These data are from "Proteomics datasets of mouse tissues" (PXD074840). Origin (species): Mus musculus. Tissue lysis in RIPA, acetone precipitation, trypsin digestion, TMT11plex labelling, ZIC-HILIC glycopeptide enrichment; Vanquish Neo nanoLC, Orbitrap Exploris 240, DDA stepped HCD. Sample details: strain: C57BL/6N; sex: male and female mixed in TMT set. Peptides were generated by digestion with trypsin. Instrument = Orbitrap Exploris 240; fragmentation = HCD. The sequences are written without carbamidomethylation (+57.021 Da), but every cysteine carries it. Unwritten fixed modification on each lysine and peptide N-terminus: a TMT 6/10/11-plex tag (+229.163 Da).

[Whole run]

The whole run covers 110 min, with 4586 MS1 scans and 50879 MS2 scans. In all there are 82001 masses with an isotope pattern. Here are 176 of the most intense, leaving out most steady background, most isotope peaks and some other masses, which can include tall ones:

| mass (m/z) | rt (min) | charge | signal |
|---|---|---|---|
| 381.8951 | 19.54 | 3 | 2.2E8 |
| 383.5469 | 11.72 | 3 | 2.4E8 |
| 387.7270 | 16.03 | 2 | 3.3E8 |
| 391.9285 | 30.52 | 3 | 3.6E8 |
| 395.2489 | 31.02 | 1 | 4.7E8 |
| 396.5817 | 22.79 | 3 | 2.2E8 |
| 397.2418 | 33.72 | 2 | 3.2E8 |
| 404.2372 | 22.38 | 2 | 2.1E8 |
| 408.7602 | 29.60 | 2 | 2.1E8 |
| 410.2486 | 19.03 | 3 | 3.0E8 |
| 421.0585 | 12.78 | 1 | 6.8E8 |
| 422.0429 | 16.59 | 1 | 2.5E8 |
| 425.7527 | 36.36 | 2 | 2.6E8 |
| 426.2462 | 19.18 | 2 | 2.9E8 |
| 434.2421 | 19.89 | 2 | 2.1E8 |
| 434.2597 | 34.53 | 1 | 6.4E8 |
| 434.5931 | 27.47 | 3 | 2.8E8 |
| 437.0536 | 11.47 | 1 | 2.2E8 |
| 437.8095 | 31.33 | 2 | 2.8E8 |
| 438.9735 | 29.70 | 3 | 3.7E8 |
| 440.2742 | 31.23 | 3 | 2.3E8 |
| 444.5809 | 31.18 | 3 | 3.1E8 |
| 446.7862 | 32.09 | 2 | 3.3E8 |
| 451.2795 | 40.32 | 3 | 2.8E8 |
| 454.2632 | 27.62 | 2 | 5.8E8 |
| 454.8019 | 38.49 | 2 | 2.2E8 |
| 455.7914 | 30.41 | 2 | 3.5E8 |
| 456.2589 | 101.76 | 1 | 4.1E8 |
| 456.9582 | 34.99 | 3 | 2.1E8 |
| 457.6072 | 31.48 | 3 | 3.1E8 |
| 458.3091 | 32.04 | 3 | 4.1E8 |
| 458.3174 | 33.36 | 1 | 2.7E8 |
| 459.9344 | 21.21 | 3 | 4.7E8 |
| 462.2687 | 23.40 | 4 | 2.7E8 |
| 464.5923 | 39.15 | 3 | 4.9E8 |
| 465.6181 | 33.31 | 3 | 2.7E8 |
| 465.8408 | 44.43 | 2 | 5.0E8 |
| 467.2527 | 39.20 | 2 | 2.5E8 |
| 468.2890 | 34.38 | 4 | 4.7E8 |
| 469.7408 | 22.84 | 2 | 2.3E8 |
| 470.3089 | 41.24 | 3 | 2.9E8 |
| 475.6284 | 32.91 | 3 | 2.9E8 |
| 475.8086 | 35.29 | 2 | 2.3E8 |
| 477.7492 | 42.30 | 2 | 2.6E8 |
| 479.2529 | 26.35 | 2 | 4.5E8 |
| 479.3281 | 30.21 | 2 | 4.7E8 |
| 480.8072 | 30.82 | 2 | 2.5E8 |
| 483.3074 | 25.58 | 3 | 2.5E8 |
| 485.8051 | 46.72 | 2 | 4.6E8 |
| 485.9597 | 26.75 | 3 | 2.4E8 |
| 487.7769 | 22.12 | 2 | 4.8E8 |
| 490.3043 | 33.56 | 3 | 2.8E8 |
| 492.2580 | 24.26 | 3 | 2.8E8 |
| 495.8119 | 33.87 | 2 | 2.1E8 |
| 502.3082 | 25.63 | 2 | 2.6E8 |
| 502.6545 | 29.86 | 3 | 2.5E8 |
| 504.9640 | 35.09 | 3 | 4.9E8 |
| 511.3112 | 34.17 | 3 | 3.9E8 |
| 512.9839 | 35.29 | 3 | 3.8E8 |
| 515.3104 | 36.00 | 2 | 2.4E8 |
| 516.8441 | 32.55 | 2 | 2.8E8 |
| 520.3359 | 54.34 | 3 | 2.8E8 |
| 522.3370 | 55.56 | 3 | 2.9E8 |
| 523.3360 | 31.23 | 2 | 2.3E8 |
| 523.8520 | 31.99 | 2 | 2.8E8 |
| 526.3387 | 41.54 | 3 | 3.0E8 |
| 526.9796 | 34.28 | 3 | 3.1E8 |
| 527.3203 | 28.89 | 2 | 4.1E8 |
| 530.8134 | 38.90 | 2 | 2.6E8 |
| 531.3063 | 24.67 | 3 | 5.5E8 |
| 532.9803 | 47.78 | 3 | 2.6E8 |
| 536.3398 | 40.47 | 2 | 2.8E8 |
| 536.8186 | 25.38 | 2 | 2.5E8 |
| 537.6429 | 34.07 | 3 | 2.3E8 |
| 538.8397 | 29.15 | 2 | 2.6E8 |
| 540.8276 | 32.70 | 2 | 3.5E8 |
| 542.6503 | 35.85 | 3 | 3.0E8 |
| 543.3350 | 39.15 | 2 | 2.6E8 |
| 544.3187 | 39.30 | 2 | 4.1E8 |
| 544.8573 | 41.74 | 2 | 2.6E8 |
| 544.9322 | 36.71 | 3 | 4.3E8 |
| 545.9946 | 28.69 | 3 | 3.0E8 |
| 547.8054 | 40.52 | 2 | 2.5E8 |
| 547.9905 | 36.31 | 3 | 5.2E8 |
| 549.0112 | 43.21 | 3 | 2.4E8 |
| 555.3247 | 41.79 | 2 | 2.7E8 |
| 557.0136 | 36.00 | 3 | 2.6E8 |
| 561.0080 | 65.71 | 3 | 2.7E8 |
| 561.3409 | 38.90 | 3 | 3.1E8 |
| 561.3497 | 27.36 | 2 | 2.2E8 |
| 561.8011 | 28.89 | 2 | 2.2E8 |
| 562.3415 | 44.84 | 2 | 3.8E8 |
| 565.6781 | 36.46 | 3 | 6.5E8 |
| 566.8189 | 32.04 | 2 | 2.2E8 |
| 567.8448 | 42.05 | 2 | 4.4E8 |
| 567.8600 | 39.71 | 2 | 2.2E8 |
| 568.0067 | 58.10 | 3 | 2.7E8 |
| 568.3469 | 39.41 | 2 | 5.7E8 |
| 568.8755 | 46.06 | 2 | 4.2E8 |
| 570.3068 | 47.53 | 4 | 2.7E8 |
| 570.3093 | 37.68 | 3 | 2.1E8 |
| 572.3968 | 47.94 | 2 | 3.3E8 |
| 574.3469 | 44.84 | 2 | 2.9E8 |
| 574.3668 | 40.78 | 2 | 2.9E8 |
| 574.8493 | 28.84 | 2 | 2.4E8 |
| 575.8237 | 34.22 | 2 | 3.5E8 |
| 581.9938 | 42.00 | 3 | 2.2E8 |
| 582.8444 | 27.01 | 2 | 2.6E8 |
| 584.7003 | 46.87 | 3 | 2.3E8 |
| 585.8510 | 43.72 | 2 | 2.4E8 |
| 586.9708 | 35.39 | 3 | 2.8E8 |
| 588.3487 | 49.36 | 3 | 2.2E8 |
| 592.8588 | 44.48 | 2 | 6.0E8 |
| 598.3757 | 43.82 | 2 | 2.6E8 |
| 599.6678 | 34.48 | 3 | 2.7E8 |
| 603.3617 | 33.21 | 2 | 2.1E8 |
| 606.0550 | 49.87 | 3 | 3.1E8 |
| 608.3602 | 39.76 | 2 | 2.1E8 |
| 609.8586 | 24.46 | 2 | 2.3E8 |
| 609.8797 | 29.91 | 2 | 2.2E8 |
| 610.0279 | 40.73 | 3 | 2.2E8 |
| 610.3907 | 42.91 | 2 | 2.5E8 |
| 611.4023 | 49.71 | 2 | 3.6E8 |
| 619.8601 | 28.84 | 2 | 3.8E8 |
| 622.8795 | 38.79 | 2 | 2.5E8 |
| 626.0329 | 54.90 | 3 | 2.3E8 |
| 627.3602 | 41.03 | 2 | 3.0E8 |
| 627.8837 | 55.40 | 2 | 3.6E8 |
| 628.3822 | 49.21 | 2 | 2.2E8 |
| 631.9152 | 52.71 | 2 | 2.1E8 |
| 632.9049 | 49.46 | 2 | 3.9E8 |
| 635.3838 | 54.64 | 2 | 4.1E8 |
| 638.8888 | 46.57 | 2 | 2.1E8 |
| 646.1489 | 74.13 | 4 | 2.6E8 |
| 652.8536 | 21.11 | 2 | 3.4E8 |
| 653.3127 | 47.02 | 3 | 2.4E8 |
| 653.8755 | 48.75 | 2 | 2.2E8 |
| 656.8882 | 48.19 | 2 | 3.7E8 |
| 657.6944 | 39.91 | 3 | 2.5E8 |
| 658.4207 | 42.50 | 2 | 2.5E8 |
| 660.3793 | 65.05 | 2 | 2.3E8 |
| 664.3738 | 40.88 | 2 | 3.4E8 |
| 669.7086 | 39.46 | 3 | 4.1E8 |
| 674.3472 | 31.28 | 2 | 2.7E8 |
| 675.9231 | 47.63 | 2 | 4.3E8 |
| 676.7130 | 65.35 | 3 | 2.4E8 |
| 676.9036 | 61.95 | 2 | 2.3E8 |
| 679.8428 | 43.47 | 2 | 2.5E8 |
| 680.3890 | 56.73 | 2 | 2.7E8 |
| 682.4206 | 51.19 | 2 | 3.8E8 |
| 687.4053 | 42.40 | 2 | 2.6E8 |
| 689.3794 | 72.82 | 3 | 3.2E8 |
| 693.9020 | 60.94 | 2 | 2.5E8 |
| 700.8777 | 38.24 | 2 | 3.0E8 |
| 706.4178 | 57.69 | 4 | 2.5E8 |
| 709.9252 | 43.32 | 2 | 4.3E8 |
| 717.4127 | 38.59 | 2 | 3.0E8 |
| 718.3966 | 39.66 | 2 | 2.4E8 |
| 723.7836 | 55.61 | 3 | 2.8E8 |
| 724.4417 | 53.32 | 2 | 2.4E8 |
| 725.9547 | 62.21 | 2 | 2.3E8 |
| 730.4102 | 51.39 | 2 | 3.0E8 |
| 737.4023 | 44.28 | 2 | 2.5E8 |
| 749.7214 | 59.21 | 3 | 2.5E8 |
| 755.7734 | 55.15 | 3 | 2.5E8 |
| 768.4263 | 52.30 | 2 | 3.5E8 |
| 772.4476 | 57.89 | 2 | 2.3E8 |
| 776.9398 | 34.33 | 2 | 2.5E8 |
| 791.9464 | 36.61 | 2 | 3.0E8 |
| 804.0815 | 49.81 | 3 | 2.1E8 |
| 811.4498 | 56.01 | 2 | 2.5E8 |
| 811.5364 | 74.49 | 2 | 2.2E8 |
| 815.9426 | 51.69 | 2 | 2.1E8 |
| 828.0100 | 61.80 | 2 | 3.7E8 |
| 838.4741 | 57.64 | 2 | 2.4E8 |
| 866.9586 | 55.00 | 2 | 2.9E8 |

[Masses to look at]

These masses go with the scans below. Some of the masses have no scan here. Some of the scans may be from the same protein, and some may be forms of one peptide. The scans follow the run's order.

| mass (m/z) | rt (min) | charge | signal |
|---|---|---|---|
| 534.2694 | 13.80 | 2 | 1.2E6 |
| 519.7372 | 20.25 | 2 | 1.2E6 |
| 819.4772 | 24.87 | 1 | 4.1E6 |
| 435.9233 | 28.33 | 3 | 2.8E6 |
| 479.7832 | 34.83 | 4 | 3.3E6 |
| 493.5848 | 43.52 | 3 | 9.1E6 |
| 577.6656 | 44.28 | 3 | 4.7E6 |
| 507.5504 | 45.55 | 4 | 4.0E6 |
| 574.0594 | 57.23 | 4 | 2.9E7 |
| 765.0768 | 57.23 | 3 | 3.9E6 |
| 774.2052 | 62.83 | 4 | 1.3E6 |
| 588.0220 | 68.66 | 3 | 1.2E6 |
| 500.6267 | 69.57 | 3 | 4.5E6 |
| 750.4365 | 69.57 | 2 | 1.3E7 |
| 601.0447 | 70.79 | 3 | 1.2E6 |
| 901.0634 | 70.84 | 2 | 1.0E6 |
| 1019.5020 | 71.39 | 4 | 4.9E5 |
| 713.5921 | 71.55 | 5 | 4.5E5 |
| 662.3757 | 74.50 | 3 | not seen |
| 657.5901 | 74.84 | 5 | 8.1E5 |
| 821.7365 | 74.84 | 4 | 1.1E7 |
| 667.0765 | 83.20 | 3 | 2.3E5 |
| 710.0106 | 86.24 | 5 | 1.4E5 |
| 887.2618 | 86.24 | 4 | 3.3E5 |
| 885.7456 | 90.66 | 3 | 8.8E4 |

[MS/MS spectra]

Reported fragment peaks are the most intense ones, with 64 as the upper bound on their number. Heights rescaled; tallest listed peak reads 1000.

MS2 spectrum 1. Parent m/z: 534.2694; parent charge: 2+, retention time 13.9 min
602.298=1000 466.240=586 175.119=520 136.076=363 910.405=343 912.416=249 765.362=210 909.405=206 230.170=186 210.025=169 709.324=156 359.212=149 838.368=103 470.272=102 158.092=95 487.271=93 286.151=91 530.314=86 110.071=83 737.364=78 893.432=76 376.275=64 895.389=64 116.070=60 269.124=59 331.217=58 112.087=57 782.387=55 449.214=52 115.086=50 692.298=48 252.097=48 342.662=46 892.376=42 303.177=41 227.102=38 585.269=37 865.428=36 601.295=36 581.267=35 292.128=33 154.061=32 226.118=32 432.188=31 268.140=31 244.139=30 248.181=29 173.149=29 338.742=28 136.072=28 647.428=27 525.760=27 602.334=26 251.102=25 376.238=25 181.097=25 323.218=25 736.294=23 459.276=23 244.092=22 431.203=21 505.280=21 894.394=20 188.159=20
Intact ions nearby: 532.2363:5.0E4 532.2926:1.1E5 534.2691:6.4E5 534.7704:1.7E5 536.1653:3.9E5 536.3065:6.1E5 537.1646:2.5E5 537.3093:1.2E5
Shortlist: none found

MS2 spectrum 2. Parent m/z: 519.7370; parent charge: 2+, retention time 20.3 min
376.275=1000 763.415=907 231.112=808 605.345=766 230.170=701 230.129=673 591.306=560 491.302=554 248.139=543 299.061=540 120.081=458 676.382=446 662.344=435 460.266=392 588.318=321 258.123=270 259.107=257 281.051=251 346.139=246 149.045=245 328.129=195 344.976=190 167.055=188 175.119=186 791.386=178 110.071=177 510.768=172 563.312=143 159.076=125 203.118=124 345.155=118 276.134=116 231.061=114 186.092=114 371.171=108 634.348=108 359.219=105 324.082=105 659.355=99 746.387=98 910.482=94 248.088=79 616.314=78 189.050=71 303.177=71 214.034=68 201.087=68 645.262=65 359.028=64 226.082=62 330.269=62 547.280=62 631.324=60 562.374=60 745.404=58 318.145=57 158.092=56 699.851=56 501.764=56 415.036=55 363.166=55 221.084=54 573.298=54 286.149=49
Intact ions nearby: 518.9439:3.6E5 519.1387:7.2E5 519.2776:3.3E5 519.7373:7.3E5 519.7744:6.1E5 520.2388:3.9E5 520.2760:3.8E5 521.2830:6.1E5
Shortlist:
#1 ETMAEND (90%)
Source protein: Kallikrein-1 (Klk1, P15947)
Interpreted peaks: 248.088: y2; 359.219: b1; 460.266: b2; 591.306: b3; 662.344: b4; 791.386: b5; 231.061: y2-17; 573.298: b3-18; 563.312: a3; 634.348: a4

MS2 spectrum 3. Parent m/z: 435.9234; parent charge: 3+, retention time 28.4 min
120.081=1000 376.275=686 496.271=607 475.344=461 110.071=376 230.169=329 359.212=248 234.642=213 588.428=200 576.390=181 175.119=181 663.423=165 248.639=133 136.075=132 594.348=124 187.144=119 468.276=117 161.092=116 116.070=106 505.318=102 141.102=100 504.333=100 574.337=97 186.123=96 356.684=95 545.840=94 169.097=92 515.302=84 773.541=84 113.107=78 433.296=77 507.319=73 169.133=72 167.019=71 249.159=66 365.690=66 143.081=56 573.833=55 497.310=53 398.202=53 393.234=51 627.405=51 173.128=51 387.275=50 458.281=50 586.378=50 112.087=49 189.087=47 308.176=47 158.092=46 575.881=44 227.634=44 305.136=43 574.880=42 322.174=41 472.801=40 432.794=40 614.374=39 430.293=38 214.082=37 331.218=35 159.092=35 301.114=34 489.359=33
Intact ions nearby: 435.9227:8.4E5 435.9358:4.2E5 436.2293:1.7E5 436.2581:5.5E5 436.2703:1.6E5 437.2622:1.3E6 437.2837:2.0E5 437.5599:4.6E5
Shortlist:
#1 EHFSTVK (99%)
Source protein: Translin (Tsn, Q62348)
Interpreted peaks: 376.275: y1; 475.344: y2; 576.390: y3; 663.423: y4; 359.212: b1; 496.271: b2; 248.639: b2^2+; 322.174: b3^2+; 365.690: b4^2+; 356.684: b4-18^2+; 331.218: a1; 468.276: a2; 161.092: internal ST-28; 189.087: internal ST; 110.071: imm H; 120.081: imm F; 230.169: whole tag

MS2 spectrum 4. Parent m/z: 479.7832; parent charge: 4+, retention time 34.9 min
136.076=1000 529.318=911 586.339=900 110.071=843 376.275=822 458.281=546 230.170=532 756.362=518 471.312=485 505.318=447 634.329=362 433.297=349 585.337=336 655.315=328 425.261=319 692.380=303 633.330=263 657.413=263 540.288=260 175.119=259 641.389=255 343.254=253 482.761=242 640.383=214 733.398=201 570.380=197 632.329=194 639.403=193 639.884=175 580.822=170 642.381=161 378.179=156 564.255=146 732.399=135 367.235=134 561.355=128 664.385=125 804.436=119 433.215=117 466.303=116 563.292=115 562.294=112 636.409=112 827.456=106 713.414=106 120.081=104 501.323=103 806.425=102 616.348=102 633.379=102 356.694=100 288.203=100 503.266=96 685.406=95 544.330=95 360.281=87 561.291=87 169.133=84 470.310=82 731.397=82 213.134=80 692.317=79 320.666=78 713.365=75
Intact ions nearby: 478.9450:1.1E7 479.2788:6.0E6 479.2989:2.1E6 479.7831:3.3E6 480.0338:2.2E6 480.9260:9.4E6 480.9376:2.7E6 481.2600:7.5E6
Shortlist:
#1 IGAVSVPVHNAHEK (99%)
Source protein: von Willebrand factor A domain-containing protein 8 (Vwa8, Q8CC88)
Interpreted peaks: 376.275: y1; 505.318: y2; 642.381: y3; 713.414: y4; 827.456: y5; 482.761: y6^2+; 580.822: y8^2+; 343.254: b1; 471.312: b3; 570.380: b4; 657.413: b5; 639.403: b5-18; 110.071: imm H; 230.170: whole tag

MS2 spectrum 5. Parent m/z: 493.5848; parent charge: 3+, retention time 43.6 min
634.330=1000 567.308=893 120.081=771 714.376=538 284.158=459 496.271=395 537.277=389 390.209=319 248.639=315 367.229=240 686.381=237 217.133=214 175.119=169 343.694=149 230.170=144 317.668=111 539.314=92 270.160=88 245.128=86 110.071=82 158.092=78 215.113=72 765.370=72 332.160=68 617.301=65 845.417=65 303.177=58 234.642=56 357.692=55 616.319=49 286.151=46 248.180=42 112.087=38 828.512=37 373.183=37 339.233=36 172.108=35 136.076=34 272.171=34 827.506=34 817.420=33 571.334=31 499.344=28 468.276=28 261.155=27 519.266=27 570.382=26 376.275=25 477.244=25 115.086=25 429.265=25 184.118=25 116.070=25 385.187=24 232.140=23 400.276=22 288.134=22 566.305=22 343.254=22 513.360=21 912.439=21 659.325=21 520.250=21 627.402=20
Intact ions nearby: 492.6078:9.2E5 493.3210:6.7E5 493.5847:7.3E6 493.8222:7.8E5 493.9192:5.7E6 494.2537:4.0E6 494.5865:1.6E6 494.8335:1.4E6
Shortlist:
#1 HEAFMPFSAGR (99%)
Source protein: Cytochrome P450 2D26 (Cyp2d26, Q8CIM7)
Interpreted peaks: 175.119: y1; 232.140: y2; 303.177: y3; 390.209: y4; 537.277: y5; 634.330: y6; 317.668: y6^2+; 765.370: y7; 912.439: y8; 367.229: b1; 184.118: b1^2+; 496.271: b2; 248.639: b2^2+; 567.308: b3; 284.158: b3^2+; 714.376: b4; 357.692: b4^2+; 845.417: b5; 158.092: y1-17; 215.113: y2-17; 286.151: y3-17; 373.183: y4-17; 519.266: y5-18; 520.250: y5-17; 616.319: y6-18; 617.301: y6-17; 339.233: a1; 468.276: a2; 539.314: a3; 686.381: a4; 817.420: a5; 217.133: internal PF-28; 245.128: internal PF; 332.160: internal PFS; 110.071: imm H; 112.087: imm R-17; 120.081: imm F; 230.170: whole tag

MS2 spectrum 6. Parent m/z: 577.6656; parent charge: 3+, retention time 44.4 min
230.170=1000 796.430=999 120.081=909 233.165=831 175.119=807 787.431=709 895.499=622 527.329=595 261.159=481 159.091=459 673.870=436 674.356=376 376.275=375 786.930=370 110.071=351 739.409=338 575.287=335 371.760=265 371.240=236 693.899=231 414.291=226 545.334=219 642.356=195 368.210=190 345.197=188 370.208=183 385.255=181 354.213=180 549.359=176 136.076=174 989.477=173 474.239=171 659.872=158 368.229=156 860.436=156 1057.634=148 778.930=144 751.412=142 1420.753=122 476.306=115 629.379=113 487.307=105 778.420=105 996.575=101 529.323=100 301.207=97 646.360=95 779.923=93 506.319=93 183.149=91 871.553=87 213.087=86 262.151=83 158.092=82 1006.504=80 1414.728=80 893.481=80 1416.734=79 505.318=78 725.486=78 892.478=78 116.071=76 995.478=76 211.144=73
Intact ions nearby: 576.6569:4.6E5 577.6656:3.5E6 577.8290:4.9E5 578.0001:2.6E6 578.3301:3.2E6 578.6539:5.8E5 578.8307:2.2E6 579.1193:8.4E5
Shortlist:
#1 DETVWEKPLR (99%)
Source protein: Cytochrome P450 2D26 (Cyp2d26, Q8CIM7) (or a close relative)
Interpreted peaks: 175.119: y1; 385.255: y3; 371.760: y4^2+; 871.553: y5; 1057.634: y6; 529.323: y6^2+; 629.379: y8^2+; 693.899: y9^2+; 345.197: b1; 474.239: b2; 575.287: b3; 674.356: b4; 860.436: b5; 989.477: b6; 673.870: b7^2+; 158.092: y1-17; 368.229: y3-17; 725.486: y4-17; 646.360: a4; 159.091: imm W; 230.170: whole tag

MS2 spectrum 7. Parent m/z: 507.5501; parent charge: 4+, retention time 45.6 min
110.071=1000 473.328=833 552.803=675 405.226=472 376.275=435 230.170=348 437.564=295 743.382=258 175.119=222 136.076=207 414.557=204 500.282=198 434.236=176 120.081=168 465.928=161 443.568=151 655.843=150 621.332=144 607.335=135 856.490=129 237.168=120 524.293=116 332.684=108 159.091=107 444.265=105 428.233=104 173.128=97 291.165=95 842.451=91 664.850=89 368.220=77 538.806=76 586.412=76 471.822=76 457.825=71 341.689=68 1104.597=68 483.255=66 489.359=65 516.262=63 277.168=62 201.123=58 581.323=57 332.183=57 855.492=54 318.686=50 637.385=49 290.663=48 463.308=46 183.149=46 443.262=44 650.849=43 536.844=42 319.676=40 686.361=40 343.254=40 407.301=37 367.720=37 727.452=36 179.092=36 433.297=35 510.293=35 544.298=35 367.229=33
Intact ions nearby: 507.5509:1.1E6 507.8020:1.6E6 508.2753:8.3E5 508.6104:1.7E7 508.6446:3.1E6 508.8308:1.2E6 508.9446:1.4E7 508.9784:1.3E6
Shortlist:
#1 RFELQGSGHSLLPK (99%)
Source protein: von Willebrand factor A domain-containing protein 8 (Vwa8, Q8CC88)
Interpreted peaks: 376.275: y1; 473.328: y2; 237.168: y2^2+; 586.412: y3; 524.293: b7^2+; 1104.597: b8; 552.803: b8^2+; 621.332: b9^2+; 414.557: b9^3+; 664.850: b10^2+; 443.568: b10^3+; 443.262: b5-18^2+; 655.843: b10-18^2+; 173.128: internal SL-28; 201.123: internal SL; 110.071: imm H; 120.081: imm F; 230.170: whole tag

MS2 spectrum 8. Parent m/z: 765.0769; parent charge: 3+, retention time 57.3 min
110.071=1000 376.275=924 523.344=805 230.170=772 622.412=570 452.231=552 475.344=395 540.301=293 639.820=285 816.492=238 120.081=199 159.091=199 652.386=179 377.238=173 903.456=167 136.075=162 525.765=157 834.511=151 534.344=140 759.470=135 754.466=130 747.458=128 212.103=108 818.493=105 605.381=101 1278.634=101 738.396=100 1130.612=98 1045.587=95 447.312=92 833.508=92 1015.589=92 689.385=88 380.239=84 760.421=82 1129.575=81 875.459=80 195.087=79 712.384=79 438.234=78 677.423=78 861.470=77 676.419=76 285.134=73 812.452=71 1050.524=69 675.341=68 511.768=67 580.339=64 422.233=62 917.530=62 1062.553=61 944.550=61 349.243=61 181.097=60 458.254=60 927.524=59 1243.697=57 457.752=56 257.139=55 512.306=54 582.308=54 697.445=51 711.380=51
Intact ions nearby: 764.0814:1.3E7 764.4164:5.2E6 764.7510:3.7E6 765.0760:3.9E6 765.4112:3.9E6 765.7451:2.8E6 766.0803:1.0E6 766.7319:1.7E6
Shortlist:
#1 FYPEHFLDAQGHFVK (99%)
Source protein: Cytochrome P450 2D26 (Cyp2d26, Q8CIM7)
Interpreted peaks: 376.275: y1; 475.344: y2; 622.412: y3; 759.470: y4; 380.239: y4^2+; 816.492: y5; 944.550: y6; 1015.589: y7; 1130.612: y8; 1243.697: y9; 377.238: b1; 540.301: b2; 903.456: b5; 452.231: b5^2+; 1050.524: b6; 525.765: b6^2+; 582.308: b7^2+; 1278.634: b8; 639.820: b8^2+; 675.341: b9^2+; 605.381: y3-17; 927.524: y6-17; 349.243: a1; 512.306: a2; 875.459: a5; 195.087: internal GH; 257.139: internal HF-28; 285.134: internal HF; 110.071: imm H; 120.081: imm F; 136.075: imm Y; 230.170: whole tag

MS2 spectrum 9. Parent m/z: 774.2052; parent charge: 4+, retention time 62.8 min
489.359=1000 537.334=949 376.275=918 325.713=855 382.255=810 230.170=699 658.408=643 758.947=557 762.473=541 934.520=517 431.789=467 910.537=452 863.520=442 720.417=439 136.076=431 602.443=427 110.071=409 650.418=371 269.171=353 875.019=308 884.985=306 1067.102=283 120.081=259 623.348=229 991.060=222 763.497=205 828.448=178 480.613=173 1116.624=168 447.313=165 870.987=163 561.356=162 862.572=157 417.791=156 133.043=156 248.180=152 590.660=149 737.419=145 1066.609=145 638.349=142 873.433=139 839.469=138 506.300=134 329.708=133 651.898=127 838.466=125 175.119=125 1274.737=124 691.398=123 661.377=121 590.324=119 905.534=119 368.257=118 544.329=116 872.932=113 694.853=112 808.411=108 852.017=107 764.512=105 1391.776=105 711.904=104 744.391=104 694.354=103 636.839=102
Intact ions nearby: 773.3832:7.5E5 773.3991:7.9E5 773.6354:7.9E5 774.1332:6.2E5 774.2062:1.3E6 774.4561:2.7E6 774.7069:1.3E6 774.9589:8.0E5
Shortlist:
#1 LGHILVVDEADKAPTNVTCILK (99%)
Source protein: von Willebrand factor A domain-containing protein 8 (Vwa8, Q8CC88)
Interpreted peaks: 376.275: y1; 489.359: y2; 602.443: y3; 762.473: y4; 863.520: y5; 1274.737: y9; 852.017: y11^2+; 1116.624: y16^2+; 537.334: b3; 269.171: b3^2+; 650.418: b4; 325.713: b4^2+; 763.497: b5; 382.255: b5^2+; 862.572: b6; 431.789: b6^2+; 1391.776: b11; 875.019: b12^2+; 910.537: b13^2+; 1066.609: b16^2+; 544.329: internal ADK; 110.071: imm H; 133.043: imm C(cam); 230.170: whole tag; 1067.102: b16^2+ iso1

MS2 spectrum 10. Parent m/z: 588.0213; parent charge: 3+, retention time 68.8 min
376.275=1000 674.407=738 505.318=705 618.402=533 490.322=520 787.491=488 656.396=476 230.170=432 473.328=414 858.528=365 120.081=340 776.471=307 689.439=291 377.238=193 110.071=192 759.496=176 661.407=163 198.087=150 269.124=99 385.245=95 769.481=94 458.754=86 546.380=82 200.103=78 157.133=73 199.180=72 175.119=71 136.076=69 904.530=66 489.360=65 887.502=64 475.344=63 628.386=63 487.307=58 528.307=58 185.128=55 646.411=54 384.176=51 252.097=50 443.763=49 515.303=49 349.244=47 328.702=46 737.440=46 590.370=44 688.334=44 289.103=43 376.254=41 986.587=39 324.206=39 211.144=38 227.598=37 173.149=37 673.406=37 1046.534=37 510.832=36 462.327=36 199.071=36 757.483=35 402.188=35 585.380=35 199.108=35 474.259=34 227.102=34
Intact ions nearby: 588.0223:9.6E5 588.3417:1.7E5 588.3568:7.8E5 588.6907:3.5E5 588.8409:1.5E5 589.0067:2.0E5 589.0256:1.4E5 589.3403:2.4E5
Shortlist:
#1 FLPSLAQSALEK (99%)
Source protein: von Willebrand factor A domain-containing protein 8 (Vwa8, Q8CC88)
Interpreted peaks: 376.275: y1; 505.318: y2; 618.402: y3; 689.439: y4; 776.471: y5; 904.530: y6; 377.238: b1; 490.322: b2; 674.407: b4; 787.491: b5; 858.528: b6; 986.587: b7; 487.307: y2-18; 887.502: y6-17; 443.763: y6-18^2+; 656.396: b4-18; 769.481: b5-18; 349.244: a1; 462.327: a2; 646.411: a4; 759.496: a5; 157.133: internal LA-28; 185.128: internal LA; 200.103: internal AQ; 211.144: internal LP; 120.081: imm F; 230.170: whole tag

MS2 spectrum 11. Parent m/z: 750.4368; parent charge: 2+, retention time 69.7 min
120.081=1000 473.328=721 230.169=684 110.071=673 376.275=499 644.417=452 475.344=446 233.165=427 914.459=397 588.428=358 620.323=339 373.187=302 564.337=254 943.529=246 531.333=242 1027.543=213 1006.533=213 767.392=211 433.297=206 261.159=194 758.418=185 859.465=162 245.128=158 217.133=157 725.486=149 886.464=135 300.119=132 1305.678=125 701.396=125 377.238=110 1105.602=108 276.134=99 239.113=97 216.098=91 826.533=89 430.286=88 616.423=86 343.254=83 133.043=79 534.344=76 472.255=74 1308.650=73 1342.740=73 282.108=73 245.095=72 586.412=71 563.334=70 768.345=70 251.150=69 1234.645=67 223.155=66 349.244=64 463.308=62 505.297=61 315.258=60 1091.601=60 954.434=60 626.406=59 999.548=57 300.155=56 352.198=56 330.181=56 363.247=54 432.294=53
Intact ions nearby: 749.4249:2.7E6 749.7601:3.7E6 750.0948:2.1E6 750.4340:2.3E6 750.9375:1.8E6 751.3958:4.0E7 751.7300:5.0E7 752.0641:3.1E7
Shortlist:
#1 FQDFFIPK (99%)
Source protein: Cytochrome P450 2D26 (Cyp2d26, Q8CIM7)
Interpreted peaks: 376.275: y1; 473.328: y2; 586.412: y3; 377.238: b1; 505.297: b2; 620.323: b3; 767.392: b4; 914.459: b5; 1027.543: b6; 349.244: a1; 886.464: a5; 999.548: a6; 120.081: imm F; 230.169: whole tag
Probably mixed in: LSTLPSDFCGLTHLVK [z=3] - 430.286: b2; 475.344: y2; 531.333: b3; 588.428: y3; 644.417: b4; 725.486: y4; 826.533: y5; 943.529: b7

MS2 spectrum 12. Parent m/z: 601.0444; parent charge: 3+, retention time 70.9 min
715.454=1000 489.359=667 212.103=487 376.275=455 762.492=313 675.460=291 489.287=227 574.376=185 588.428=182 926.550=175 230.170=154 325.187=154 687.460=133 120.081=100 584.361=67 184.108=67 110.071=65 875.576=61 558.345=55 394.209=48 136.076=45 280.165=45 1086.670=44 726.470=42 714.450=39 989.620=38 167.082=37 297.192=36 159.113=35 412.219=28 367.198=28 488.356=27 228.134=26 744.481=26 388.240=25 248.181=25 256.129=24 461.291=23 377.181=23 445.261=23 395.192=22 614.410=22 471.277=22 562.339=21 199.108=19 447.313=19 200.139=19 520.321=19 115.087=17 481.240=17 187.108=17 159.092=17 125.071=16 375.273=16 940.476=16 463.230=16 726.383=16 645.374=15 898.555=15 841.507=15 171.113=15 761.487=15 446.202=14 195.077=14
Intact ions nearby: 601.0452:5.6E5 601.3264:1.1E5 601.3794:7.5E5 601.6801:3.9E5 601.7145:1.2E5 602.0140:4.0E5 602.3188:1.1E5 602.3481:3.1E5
Shortlist:
#1 GTTLIPNLSSVLK (99%)
Source protein: Cytochrome P450 2D26 (Cyp2d26, Q8CIM7)
Interpreted peaks: 376.275: y1; 489.359: y2; 588.428: y3; 675.460: y4; 762.492: y5; 875.576: y6; 989.620: y7; 1086.670: y8; 388.240: b2; 489.287: b3; 715.454: b5; 926.550: b7; 744.481: y5-18; 471.277: b3-18; 584.361: b4-18; 461.291: a3; 687.460: a5; 898.555: a7; 159.113: internal SV-28; 184.108: internal PN-28; 187.108: internal SV; 200.139: internal NL-28; 212.103: internal PN; 228.134: internal NL; 325.187: internal IPN; 412.219: internal PNLS; 230.170: whole tag

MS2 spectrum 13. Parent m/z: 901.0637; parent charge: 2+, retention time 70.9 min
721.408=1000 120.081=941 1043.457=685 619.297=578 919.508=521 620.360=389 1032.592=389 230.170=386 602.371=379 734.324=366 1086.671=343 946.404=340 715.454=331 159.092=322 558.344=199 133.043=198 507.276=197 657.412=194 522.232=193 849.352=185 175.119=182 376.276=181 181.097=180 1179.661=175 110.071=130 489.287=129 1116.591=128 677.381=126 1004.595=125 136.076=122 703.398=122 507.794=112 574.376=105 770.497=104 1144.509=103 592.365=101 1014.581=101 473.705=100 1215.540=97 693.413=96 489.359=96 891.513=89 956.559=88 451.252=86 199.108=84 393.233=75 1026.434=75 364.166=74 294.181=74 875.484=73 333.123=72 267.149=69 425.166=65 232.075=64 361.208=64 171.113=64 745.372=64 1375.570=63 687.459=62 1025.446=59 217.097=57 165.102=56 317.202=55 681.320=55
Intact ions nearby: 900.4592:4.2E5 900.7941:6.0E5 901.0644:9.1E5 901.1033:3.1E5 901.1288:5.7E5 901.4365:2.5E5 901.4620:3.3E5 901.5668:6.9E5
Same neutral mass as scan 12, at another charge and at about the same time. Recurring here: scan 12's b3, b5, y1, y2 and y8.
Shortlist:
#1 GTTLIPNLSSVLK (90%)
Source protein: Cytochrome P450 2D26 (Cyp2d26, Q8CIM7)
Interpreted peaks: 376.276: y1; 489.359: y2; 1086.671: y8; 489.287: b3; 602.371: b4; 715.454: b5; 574.376: a4; 687.459: a5; 230.170: whole tag
Probably mixed in: YNLTPTIFFCATPPDDGNLCR [z=3] - 175.119: y1; 507.276: b2; 619.297: y5; 620.360: b3; 721.408: b4; 734.324: y6; 849.352: y7; 919.508: b6; 946.404: y8; 1032.592: b7; 1043.457: y9; 1144.509: y10; 1179.661: b8; 1215.540: y11; 1375.570: y12

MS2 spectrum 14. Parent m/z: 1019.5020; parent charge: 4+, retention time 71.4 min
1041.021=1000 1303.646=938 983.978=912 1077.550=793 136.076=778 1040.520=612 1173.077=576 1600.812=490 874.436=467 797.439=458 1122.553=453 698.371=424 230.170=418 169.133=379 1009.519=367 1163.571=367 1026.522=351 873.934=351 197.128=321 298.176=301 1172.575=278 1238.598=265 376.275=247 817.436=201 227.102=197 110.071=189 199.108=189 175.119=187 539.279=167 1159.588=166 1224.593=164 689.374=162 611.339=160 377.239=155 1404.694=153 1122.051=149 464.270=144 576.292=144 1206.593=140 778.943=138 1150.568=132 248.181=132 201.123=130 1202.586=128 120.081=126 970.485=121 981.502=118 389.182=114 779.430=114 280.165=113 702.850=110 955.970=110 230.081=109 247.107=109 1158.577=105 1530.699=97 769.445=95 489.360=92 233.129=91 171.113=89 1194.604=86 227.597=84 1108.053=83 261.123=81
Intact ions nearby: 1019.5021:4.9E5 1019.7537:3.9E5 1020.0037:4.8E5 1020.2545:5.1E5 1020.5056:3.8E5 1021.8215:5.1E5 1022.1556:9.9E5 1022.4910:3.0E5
Shortlist:
#1 FSFSVPDGQPRPSDYGIYTMPVTPEPYQLCAVAR (99%)
Source protein: Cytochrome P450 2D26 (Cyp2d26, Q8CIM7)
Interpreted peaks: 175.119: y1; 576.292: y5; 689.374: y6; 817.436: y7; 1077.550: y9; 539.279: y9^2+; 1206.593: y10; 1303.646: y11; 1404.694: y12; 702.850: y12^2+; 1600.812: y14; 377.239: b1; 464.270: b2; 611.339: b3; 698.371: b4; 797.439: b5; 1009.519: b7; 1194.604: b9; 873.934: b14^2+; 983.978: b16^2+; 1040.520: b17^2+; 1122.051: b18^2+; 1172.575: b19^2+; 779.430: b5-18; 1163.571: b19-18^2+; 769.445: a5; 169.133: internal VP-28; 171.113: internal GI; 197.128: internal VP; 199.108: internal TP; 201.123: internal VT; 227.102: internal PE; 233.129: internal PY-28; 261.123: internal PY; 280.165: internal PVT-18; 298.176: internal PVT; 389.182: internal PYQ; 120.081: imm F; 136.076: imm Y; 230.170: whole tag; 874.436: b14^2+ iso1; 1041.021: b17^2+ iso1; 1173.077: b19^2+ iso1

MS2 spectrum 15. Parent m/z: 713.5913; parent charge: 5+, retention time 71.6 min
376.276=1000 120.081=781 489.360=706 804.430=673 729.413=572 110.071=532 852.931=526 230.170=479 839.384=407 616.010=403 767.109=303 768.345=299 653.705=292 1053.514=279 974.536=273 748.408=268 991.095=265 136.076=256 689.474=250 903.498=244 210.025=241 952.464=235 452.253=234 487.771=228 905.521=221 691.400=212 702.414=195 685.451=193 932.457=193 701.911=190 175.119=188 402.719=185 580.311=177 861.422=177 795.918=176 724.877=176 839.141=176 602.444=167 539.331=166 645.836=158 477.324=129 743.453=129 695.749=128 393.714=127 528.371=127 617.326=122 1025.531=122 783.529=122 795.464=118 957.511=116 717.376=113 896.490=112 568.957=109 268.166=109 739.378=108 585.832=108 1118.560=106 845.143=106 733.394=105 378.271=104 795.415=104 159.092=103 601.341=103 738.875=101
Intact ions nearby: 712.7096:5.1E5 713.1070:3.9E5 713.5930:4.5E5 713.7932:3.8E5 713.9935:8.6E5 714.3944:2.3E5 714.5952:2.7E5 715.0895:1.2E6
Shortlist:
#1 AEEVKQDKDDIINIFSVASGHLYER (99%)
Source protein: UDP-glucose:glycoprotein glucosyltransferase 1 (Uggt1, Q6P5E4)
Interpreted peaks: 175.119: y1; 580.311: y4; 861.422: y7; 932.457: y8; 1118.560: y10; 539.331: b8^3+; 616.010: b10^3+; 653.705: b11^3+; 691.400: b12^3+; 729.413: b13^3+; 767.109: b14^3+; 845.143: b16^3+; 110.071: imm H; 120.081: imm F; 136.076: imm Y; 230.170: whole tag

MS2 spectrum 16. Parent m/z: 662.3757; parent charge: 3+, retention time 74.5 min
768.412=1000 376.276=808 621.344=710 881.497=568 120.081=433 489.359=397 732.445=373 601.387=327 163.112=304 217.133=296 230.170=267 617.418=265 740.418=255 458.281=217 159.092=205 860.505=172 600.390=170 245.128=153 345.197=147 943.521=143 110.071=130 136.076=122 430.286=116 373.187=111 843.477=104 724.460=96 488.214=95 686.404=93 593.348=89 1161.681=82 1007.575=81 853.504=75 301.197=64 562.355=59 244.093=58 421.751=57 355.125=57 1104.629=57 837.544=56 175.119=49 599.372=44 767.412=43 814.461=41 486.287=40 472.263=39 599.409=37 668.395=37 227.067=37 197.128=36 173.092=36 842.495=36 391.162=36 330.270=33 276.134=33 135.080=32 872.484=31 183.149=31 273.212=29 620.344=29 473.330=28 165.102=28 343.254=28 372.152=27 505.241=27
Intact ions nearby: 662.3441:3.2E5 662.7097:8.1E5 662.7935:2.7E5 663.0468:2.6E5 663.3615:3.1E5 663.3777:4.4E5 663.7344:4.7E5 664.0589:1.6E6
Shortlist:
#1 DIYFLPFQDQLK (99%)
Source protein: von Willebrand factor A domain-containing protein 8 (Vwa8, Q8CC88)
Interpreted peaks: 376.276: y1; 489.359: y2; 617.418: y3; 732.445: y4; 860.505: y5; 1007.575: y6; 1104.629: y7; 345.197: b1; 458.281: b2; 621.344: b3; 768.412: b4; 881.497: b5; 599.409: y3-18; 600.390: y3-17; 842.495: y5-18; 843.477: y5-17; 421.751: y5-18^2+; 430.286: a2; 593.348: a3; 740.418: a4; 853.504: a5; 217.133: internal PF-28; 244.093: internal QD; 245.128: internal PF; 276.134: internal FQ; 372.152: internal QDQ; 373.187: internal PFQ; 391.162: internal FQD; 488.214: internal PFQD; 120.081: imm F; 136.076: imm Y; 230.170: whole tag

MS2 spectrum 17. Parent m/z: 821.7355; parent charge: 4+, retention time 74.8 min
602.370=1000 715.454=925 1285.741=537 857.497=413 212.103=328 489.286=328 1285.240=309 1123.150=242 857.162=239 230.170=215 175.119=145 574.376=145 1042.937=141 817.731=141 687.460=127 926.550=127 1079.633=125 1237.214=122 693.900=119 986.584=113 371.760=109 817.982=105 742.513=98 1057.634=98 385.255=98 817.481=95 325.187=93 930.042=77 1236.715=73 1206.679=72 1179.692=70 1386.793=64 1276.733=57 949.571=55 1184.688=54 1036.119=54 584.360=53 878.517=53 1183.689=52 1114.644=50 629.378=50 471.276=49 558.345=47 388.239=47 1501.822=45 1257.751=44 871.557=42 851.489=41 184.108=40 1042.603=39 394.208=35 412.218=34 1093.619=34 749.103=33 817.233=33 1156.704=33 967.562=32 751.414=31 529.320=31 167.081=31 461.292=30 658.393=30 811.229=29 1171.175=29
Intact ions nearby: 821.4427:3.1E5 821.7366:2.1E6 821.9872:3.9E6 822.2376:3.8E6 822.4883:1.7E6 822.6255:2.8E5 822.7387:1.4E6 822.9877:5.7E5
Compared with scan 13, the neutral mass is about 1482.80 Da heavier. Shared peaks include scan 13's b3, b4 and b5.
Shortlist:
#1 GTTLIPNLSSVLKDETVWEKPLR (99%)
Source protein: Cytochrome P450 2D26 (Cyp2d26, Q8CIM7)
Interpreted peaks: 175.119: y1; 385.255: y3; 742.513: y4; 371.760: y4^2+; 871.557: y5; 1057.634: y6; 529.320: y6^2+; 1156.704: y7; 1257.751: y8; 629.378: y8^2+; 1386.793: y9; 693.900: y9^2+; 1501.822: y10; 751.414: y10^2+; 930.042: y11^2+; 986.584: y12^2+; 1036.119: y13^2+; 1079.633: y14^2+; 1123.150: y15^2+; 749.103: y15^3+; 1179.692: y16^2+; 1236.715: y17^2+; 1285.240: y18^2+; 857.162: y18^3+; 388.239: b2; 489.286: b3; 602.370: b4; 715.454: b5; 926.550: b7; 949.571: b14^2+; 1114.644: y15-17^2+; 1171.175: y16-17^2+; 1276.733: y18-17^2+; 471.276: b3-18; 584.360: b4-18; 461.292: a3; 574.376: a4; 687.460: a5; 817.233: parent-18^4+; 817.481: parent-17^4+; 184.108: internal PN-28; 212.103: internal PN; 325.187: internal IPN; 412.218: internal PNLS; 230.170: whole tag; 817.731: parent-17^4+ iso1; 817.982: parent-17^4+ iso2; 857.497: y18^3+ iso1; 1237.214: y17^2+ iso1; 1285.741: y18^2+ iso1

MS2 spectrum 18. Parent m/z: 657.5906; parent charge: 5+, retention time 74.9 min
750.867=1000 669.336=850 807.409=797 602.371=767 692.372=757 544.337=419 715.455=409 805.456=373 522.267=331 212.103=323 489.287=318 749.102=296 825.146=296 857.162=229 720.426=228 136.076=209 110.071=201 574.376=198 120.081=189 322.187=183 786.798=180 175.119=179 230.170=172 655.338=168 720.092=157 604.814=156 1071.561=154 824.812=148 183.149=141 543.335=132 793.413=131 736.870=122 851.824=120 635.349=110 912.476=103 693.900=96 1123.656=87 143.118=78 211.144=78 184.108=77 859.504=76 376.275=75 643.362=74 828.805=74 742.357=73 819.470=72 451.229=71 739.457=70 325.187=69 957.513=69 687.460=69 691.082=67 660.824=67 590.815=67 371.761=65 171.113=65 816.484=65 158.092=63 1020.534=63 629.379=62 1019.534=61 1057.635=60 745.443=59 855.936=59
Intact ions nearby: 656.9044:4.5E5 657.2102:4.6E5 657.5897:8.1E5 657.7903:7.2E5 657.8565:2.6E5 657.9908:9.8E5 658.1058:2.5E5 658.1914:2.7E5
The same neutral mass as scan 17, at another charge and at about the same time. The peaks in common include scan 17's b5, y1, y4^2+, y6, y8^2+, y9^2+, y15^3+ and y18^3+.
Shortlist:
#1 GTTLIPNLSSVLKDETVWEKPLR (99%)
Source protein: Cytochrome P450 2D26 (Cyp2d26, Q8CIM7)
Interpreted peaks: 175.119: y1; 371.761: y4^2+; 1057.635: y6; 629.379: y8^2+; 693.900: y9^2+; 691.082: y13^3+; 720.092: y14^3+; 749.102: y15^3+; 786.798: y16^3+; 824.812: y17^3+; 857.162: y18^3+; 489.287: b3; 602.371: b4; 715.455: b5; 158.092: y1-17; 574.376: a4; 687.460: a5; 325.187: internal IPN; 230.170: whole tag; 720.426: y14^3+ iso1; 825.146: y17^3+ iso1
Probably mixed in: IANDNSLNHEYLPILGLAEFR [z=4] - 322.187: y2; 451.229: y3; 522.267: y4; 635.349: y5; 643.362: b4; 692.372: y6; 805.456: y7; 957.513: b7; 1071.561: b8

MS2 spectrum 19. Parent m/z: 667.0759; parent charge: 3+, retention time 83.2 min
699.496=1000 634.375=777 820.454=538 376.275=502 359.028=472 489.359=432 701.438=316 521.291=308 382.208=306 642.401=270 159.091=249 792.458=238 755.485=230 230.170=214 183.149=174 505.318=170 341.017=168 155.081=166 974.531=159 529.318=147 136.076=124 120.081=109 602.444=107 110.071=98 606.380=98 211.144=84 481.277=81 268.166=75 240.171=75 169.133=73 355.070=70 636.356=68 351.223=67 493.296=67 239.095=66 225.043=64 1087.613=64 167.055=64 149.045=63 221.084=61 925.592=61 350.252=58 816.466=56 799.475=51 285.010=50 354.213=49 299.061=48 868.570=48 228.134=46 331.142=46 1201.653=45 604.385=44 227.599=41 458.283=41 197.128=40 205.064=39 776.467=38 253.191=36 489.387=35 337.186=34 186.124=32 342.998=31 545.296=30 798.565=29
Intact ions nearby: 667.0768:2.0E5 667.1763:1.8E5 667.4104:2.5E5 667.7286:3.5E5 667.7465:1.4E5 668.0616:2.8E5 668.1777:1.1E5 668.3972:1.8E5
Shortlist:
#1 SGFLWPGLNVPLIK (99%)
Source protein: Small ribosomal subunit protein uS5m (Mrps5, Q99N87)
Interpreted peaks: 376.275: y1; 489.359: y2; 602.444: y3; 699.496: y4; 350.252: y4^2+; 798.565: y5; 521.291: b3; 634.375: b4; 820.454: b5; 974.531: b7; 1087.613: b8; 1201.653: b9; 493.296: a3; 606.380: a4; 792.458: a5; 155.081: internal PG; 169.133: internal VP-28; 183.149: internal PL-28; 197.128: internal VP; 211.144: internal PL; 228.134: internal LN; 268.166: internal PGL; 382.208: internal PGLN; 481.277: internal PGLNV; 120.081: imm F; 159.091: imm W; 230.170: whole tag
Probably mixed in: DLAILLGM[Oxidation]LDPVEK [z=3] - 458.283: b2; 505.318: y2; 529.318: b3; 604.385: y3; 642.401: b4; 701.438: y4; 755.485: b5; 816.466: y5; 868.570: b6; 925.592: b7

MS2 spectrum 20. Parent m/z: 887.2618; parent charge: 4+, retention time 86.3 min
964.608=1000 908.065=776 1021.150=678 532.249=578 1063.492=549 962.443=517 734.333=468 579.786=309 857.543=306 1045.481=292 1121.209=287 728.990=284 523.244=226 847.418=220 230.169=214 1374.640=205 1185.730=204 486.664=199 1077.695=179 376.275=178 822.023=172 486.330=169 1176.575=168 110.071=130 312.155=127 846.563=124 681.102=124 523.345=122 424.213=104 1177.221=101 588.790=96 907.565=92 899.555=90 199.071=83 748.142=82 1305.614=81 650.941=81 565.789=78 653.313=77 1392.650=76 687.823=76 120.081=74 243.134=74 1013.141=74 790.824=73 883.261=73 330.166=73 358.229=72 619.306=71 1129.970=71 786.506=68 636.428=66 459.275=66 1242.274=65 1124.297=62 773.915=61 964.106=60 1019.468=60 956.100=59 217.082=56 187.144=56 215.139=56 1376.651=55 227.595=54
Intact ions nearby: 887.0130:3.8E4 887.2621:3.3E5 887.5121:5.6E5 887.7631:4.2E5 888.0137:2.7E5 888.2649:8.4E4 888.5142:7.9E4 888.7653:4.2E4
Shortlist:
#1 QTCDLDTLESLLLTAADRPKPLLFK (99%)
Source protein: UDP-glucose:glycoprotein glucosyltransferase 1 (Uggt1, Q6P5E4)
Interpreted peaks: 376.275: y1; 523.345: y2; 636.428: y3; 846.563: y5; 650.941: y7^2+; 728.990: y8^2+; 486.330: y8^3+; 786.506: y9^2+; 822.023: y10^2+; 857.543: y11^2+; 908.065: y12^2+; 964.608: y13^2+; 1021.150: y14^2+; 681.102: y14^3+; 1077.695: y15^2+; 1121.209: y16^2+; 1185.730: y17^2+; 790.824: y17^3+; 1242.274: y18^2+; 358.229: b1; 459.275: b2; 619.306: b3; 734.333: b4; 847.418: b5; 962.443: b6; 1063.492: b7; 1176.575: b8; 1305.614: b9; 1392.650: b10; 899.555: y12-17^2+; 956.100: y13-17^2+; 1177.221: y17-17^2+; 1045.481: b7-18; 1374.640: b10-18; 187.144: internal TL-28; 199.071: internal DT-18; 215.139: internal TL; 217.082: internal DT; 243.134: internal LE; 312.155: internal LDT-18; 330.166: internal LDT; 120.081: imm F; 230.169: whole tag; 486.664: y8^3+ iso1

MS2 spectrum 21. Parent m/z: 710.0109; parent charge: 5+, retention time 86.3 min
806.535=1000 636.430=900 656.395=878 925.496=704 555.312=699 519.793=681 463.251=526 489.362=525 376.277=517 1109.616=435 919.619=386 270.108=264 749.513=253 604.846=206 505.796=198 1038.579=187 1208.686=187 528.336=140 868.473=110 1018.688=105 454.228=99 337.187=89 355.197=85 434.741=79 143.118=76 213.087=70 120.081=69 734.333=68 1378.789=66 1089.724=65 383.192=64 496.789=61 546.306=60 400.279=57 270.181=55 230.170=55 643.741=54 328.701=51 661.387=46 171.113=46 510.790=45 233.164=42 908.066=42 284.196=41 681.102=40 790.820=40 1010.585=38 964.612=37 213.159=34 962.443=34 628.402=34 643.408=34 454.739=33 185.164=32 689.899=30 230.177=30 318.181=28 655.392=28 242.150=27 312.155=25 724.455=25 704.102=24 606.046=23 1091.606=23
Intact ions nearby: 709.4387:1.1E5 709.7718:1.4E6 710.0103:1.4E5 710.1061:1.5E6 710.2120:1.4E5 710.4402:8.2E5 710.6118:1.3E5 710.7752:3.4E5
The same neutral mass as scan 20, at another charge and at about the same time. The peaks in common include that scan's b4, b6, y1, y3, y12^2+, y13^2+, y14^3+ and y17^3+.
Shortlist:
#1 QTCDLDTLESLLLTAADRPKPLLFK (85%)
Source protein: UDP-glucose:glycoprotein glucosyltransferase 1 (Uggt1, Q6P5E4)
Interpreted peaks: 376.277: y1; 636.430: y3; 749.513: y4; 908.066: y12^2+; 964.612: y13^2+; 643.408: y13^3+; 681.102: y14^3+; 790.820: y17^3+; 734.333: b4; 962.443: b6; 120.081: imm F; 230.170: whole tag; 643.741: y13^3+ iso1
Probably mixed in: AVQQPDGLAVLGIFLK [z=3] - 400.279: b2; 489.362: y2; 528.336: b3; 656.395: b4; 806.535: y5; 868.473: b6; 919.619: y6; 925.496: b7; 1018.688: y7; 1038.579: b8; 1089.724: y8; 1109.616: b9; 1208.686: b10; 1378.789: b12

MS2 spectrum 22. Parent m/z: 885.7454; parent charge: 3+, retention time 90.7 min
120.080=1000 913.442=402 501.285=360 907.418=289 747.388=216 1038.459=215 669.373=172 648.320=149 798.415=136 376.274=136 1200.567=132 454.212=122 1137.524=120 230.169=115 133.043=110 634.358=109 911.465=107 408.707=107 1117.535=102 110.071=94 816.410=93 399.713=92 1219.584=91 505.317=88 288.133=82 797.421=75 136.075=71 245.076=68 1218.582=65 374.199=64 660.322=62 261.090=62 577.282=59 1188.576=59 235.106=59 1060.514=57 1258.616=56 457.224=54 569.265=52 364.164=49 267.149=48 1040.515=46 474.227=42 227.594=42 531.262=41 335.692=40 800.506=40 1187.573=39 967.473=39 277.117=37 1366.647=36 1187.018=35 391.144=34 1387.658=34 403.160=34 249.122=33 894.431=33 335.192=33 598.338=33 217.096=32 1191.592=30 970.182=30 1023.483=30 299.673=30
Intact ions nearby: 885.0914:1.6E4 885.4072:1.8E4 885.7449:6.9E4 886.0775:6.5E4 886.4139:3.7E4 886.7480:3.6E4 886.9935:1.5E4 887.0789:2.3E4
Shortlist:
#1 SMEAVCMVMEAFENYEEK (99%)
Source protein: von Willebrand factor A domain-containing protein 8 (Vwa8, Q8CC88)
Interpreted peaks: 376.274: y1; 505.317: y2; 634.358: y3; 797.421: y4; 911.465: y5; 1040.515: y6; 1187.573: y7; 1258.616: y8; 1387.658: y9; 577.282: b3; 648.320: b4; 747.388: b5; 907.418: b6; 1038.459: b7; 1137.524: b8; 894.431: y5-17; 1023.483: y6-17; 249.122: internal FE-28; 261.090: internal ME; 277.117: internal FE; 391.144: internal VCM; 120.080: imm F; 133.043: imm C(cam); 136.075: imm Y; 230.169: whole tag

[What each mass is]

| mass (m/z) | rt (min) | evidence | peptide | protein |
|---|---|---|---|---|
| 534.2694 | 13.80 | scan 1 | unassigned | - |
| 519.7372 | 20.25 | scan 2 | ETMAEND | Klk1 |
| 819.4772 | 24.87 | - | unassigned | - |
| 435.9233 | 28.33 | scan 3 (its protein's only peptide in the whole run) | EHFSTVK | Tsn (rests on one peptide) |
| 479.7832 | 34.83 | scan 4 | IGAVSVPVHNAHEK | Vwa8 |
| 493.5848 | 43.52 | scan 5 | HEAFMPFSAGR | Cyp2d26 |
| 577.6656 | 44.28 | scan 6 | DETVWEKPLR | Cyp2d26 (or a close relative) |
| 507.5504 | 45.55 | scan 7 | RFELQGSGHSLLPK | Vwa8 |
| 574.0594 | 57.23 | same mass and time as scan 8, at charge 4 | FYPEHFLDAQGHFVK | Cyp2d26 |
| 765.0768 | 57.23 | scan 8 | FYPEHFLDAQGHFVK | Cyp2d26 |
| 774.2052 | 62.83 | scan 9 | LGHILVVDEADKAPTNVTCILK | Vwa8 |
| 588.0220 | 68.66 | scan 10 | FLPSLAQSALEK | Vwa8 |
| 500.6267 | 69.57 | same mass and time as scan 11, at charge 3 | FQDFFIPK | Cyp2d26 |
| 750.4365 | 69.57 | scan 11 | FQDFFIPK | Cyp2d26 |
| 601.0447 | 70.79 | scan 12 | GTTLIPNLSSVLK | Cyp2d26 |
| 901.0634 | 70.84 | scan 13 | GTTLIPNLSSVLK | Cyp2d26 |
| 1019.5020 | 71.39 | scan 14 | FSFSVPDGQPRPSDYGIYTMPVTPEPYQLCAVAR | Cyp2d26 |
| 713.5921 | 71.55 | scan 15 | AEEVKQDKDDIINIFSVASGHLYER | Uggt1 |
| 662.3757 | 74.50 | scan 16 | DIYFLPFQDQLK | Vwa8 |
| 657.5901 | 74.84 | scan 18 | GTTLIPNLSSVLKDETVWEKPLR | Cyp2d26 |
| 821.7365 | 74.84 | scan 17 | GTTLIPNLSSVLKDETVWEKPLR | Cyp2d26 |
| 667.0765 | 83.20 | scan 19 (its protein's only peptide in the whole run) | SGFLWPGLNVPLIK | Mrps5 (rests on one peptide) |
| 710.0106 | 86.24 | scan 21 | QTCDLDTLESLLLTAADRPKPLLFK | Uggt1 |
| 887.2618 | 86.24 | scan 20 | QTCDLDTLESLLLTAADRPKPLLFK | Uggt1 |
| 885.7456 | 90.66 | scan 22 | SMEAVCMVMEAFENYEEK | Vwa8 |

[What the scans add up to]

- Scans 4, 7, 9, 10, 16 and 22: 6 peptides of von Willebrand factor A domain-containing protein 8 (Vwa8, Q8CC88). These scans cover residues 264-275, 360-373, 688-699, 732-745, 839-860 and 1738-1755 of its 1905 residues.
- Scans 5, 6, 8, 11, 12, 13, 14, 17 and 18: 7 peptides of Cytochrome P450 2D26 (Cyp2d26, Q8CIM7). These scans cover residues 387-443 and 467-500 of its 500 residues. 1 of the peptides could also come from a close relative.
- Scans 15, 20 and 21: 2 peptides of UDP-glucose:glycoprotein glucosyltransferase 1 (Uggt1, Q6P5E4). These scans cover residues 157-181 and 1245-1269 of its 1551 residues.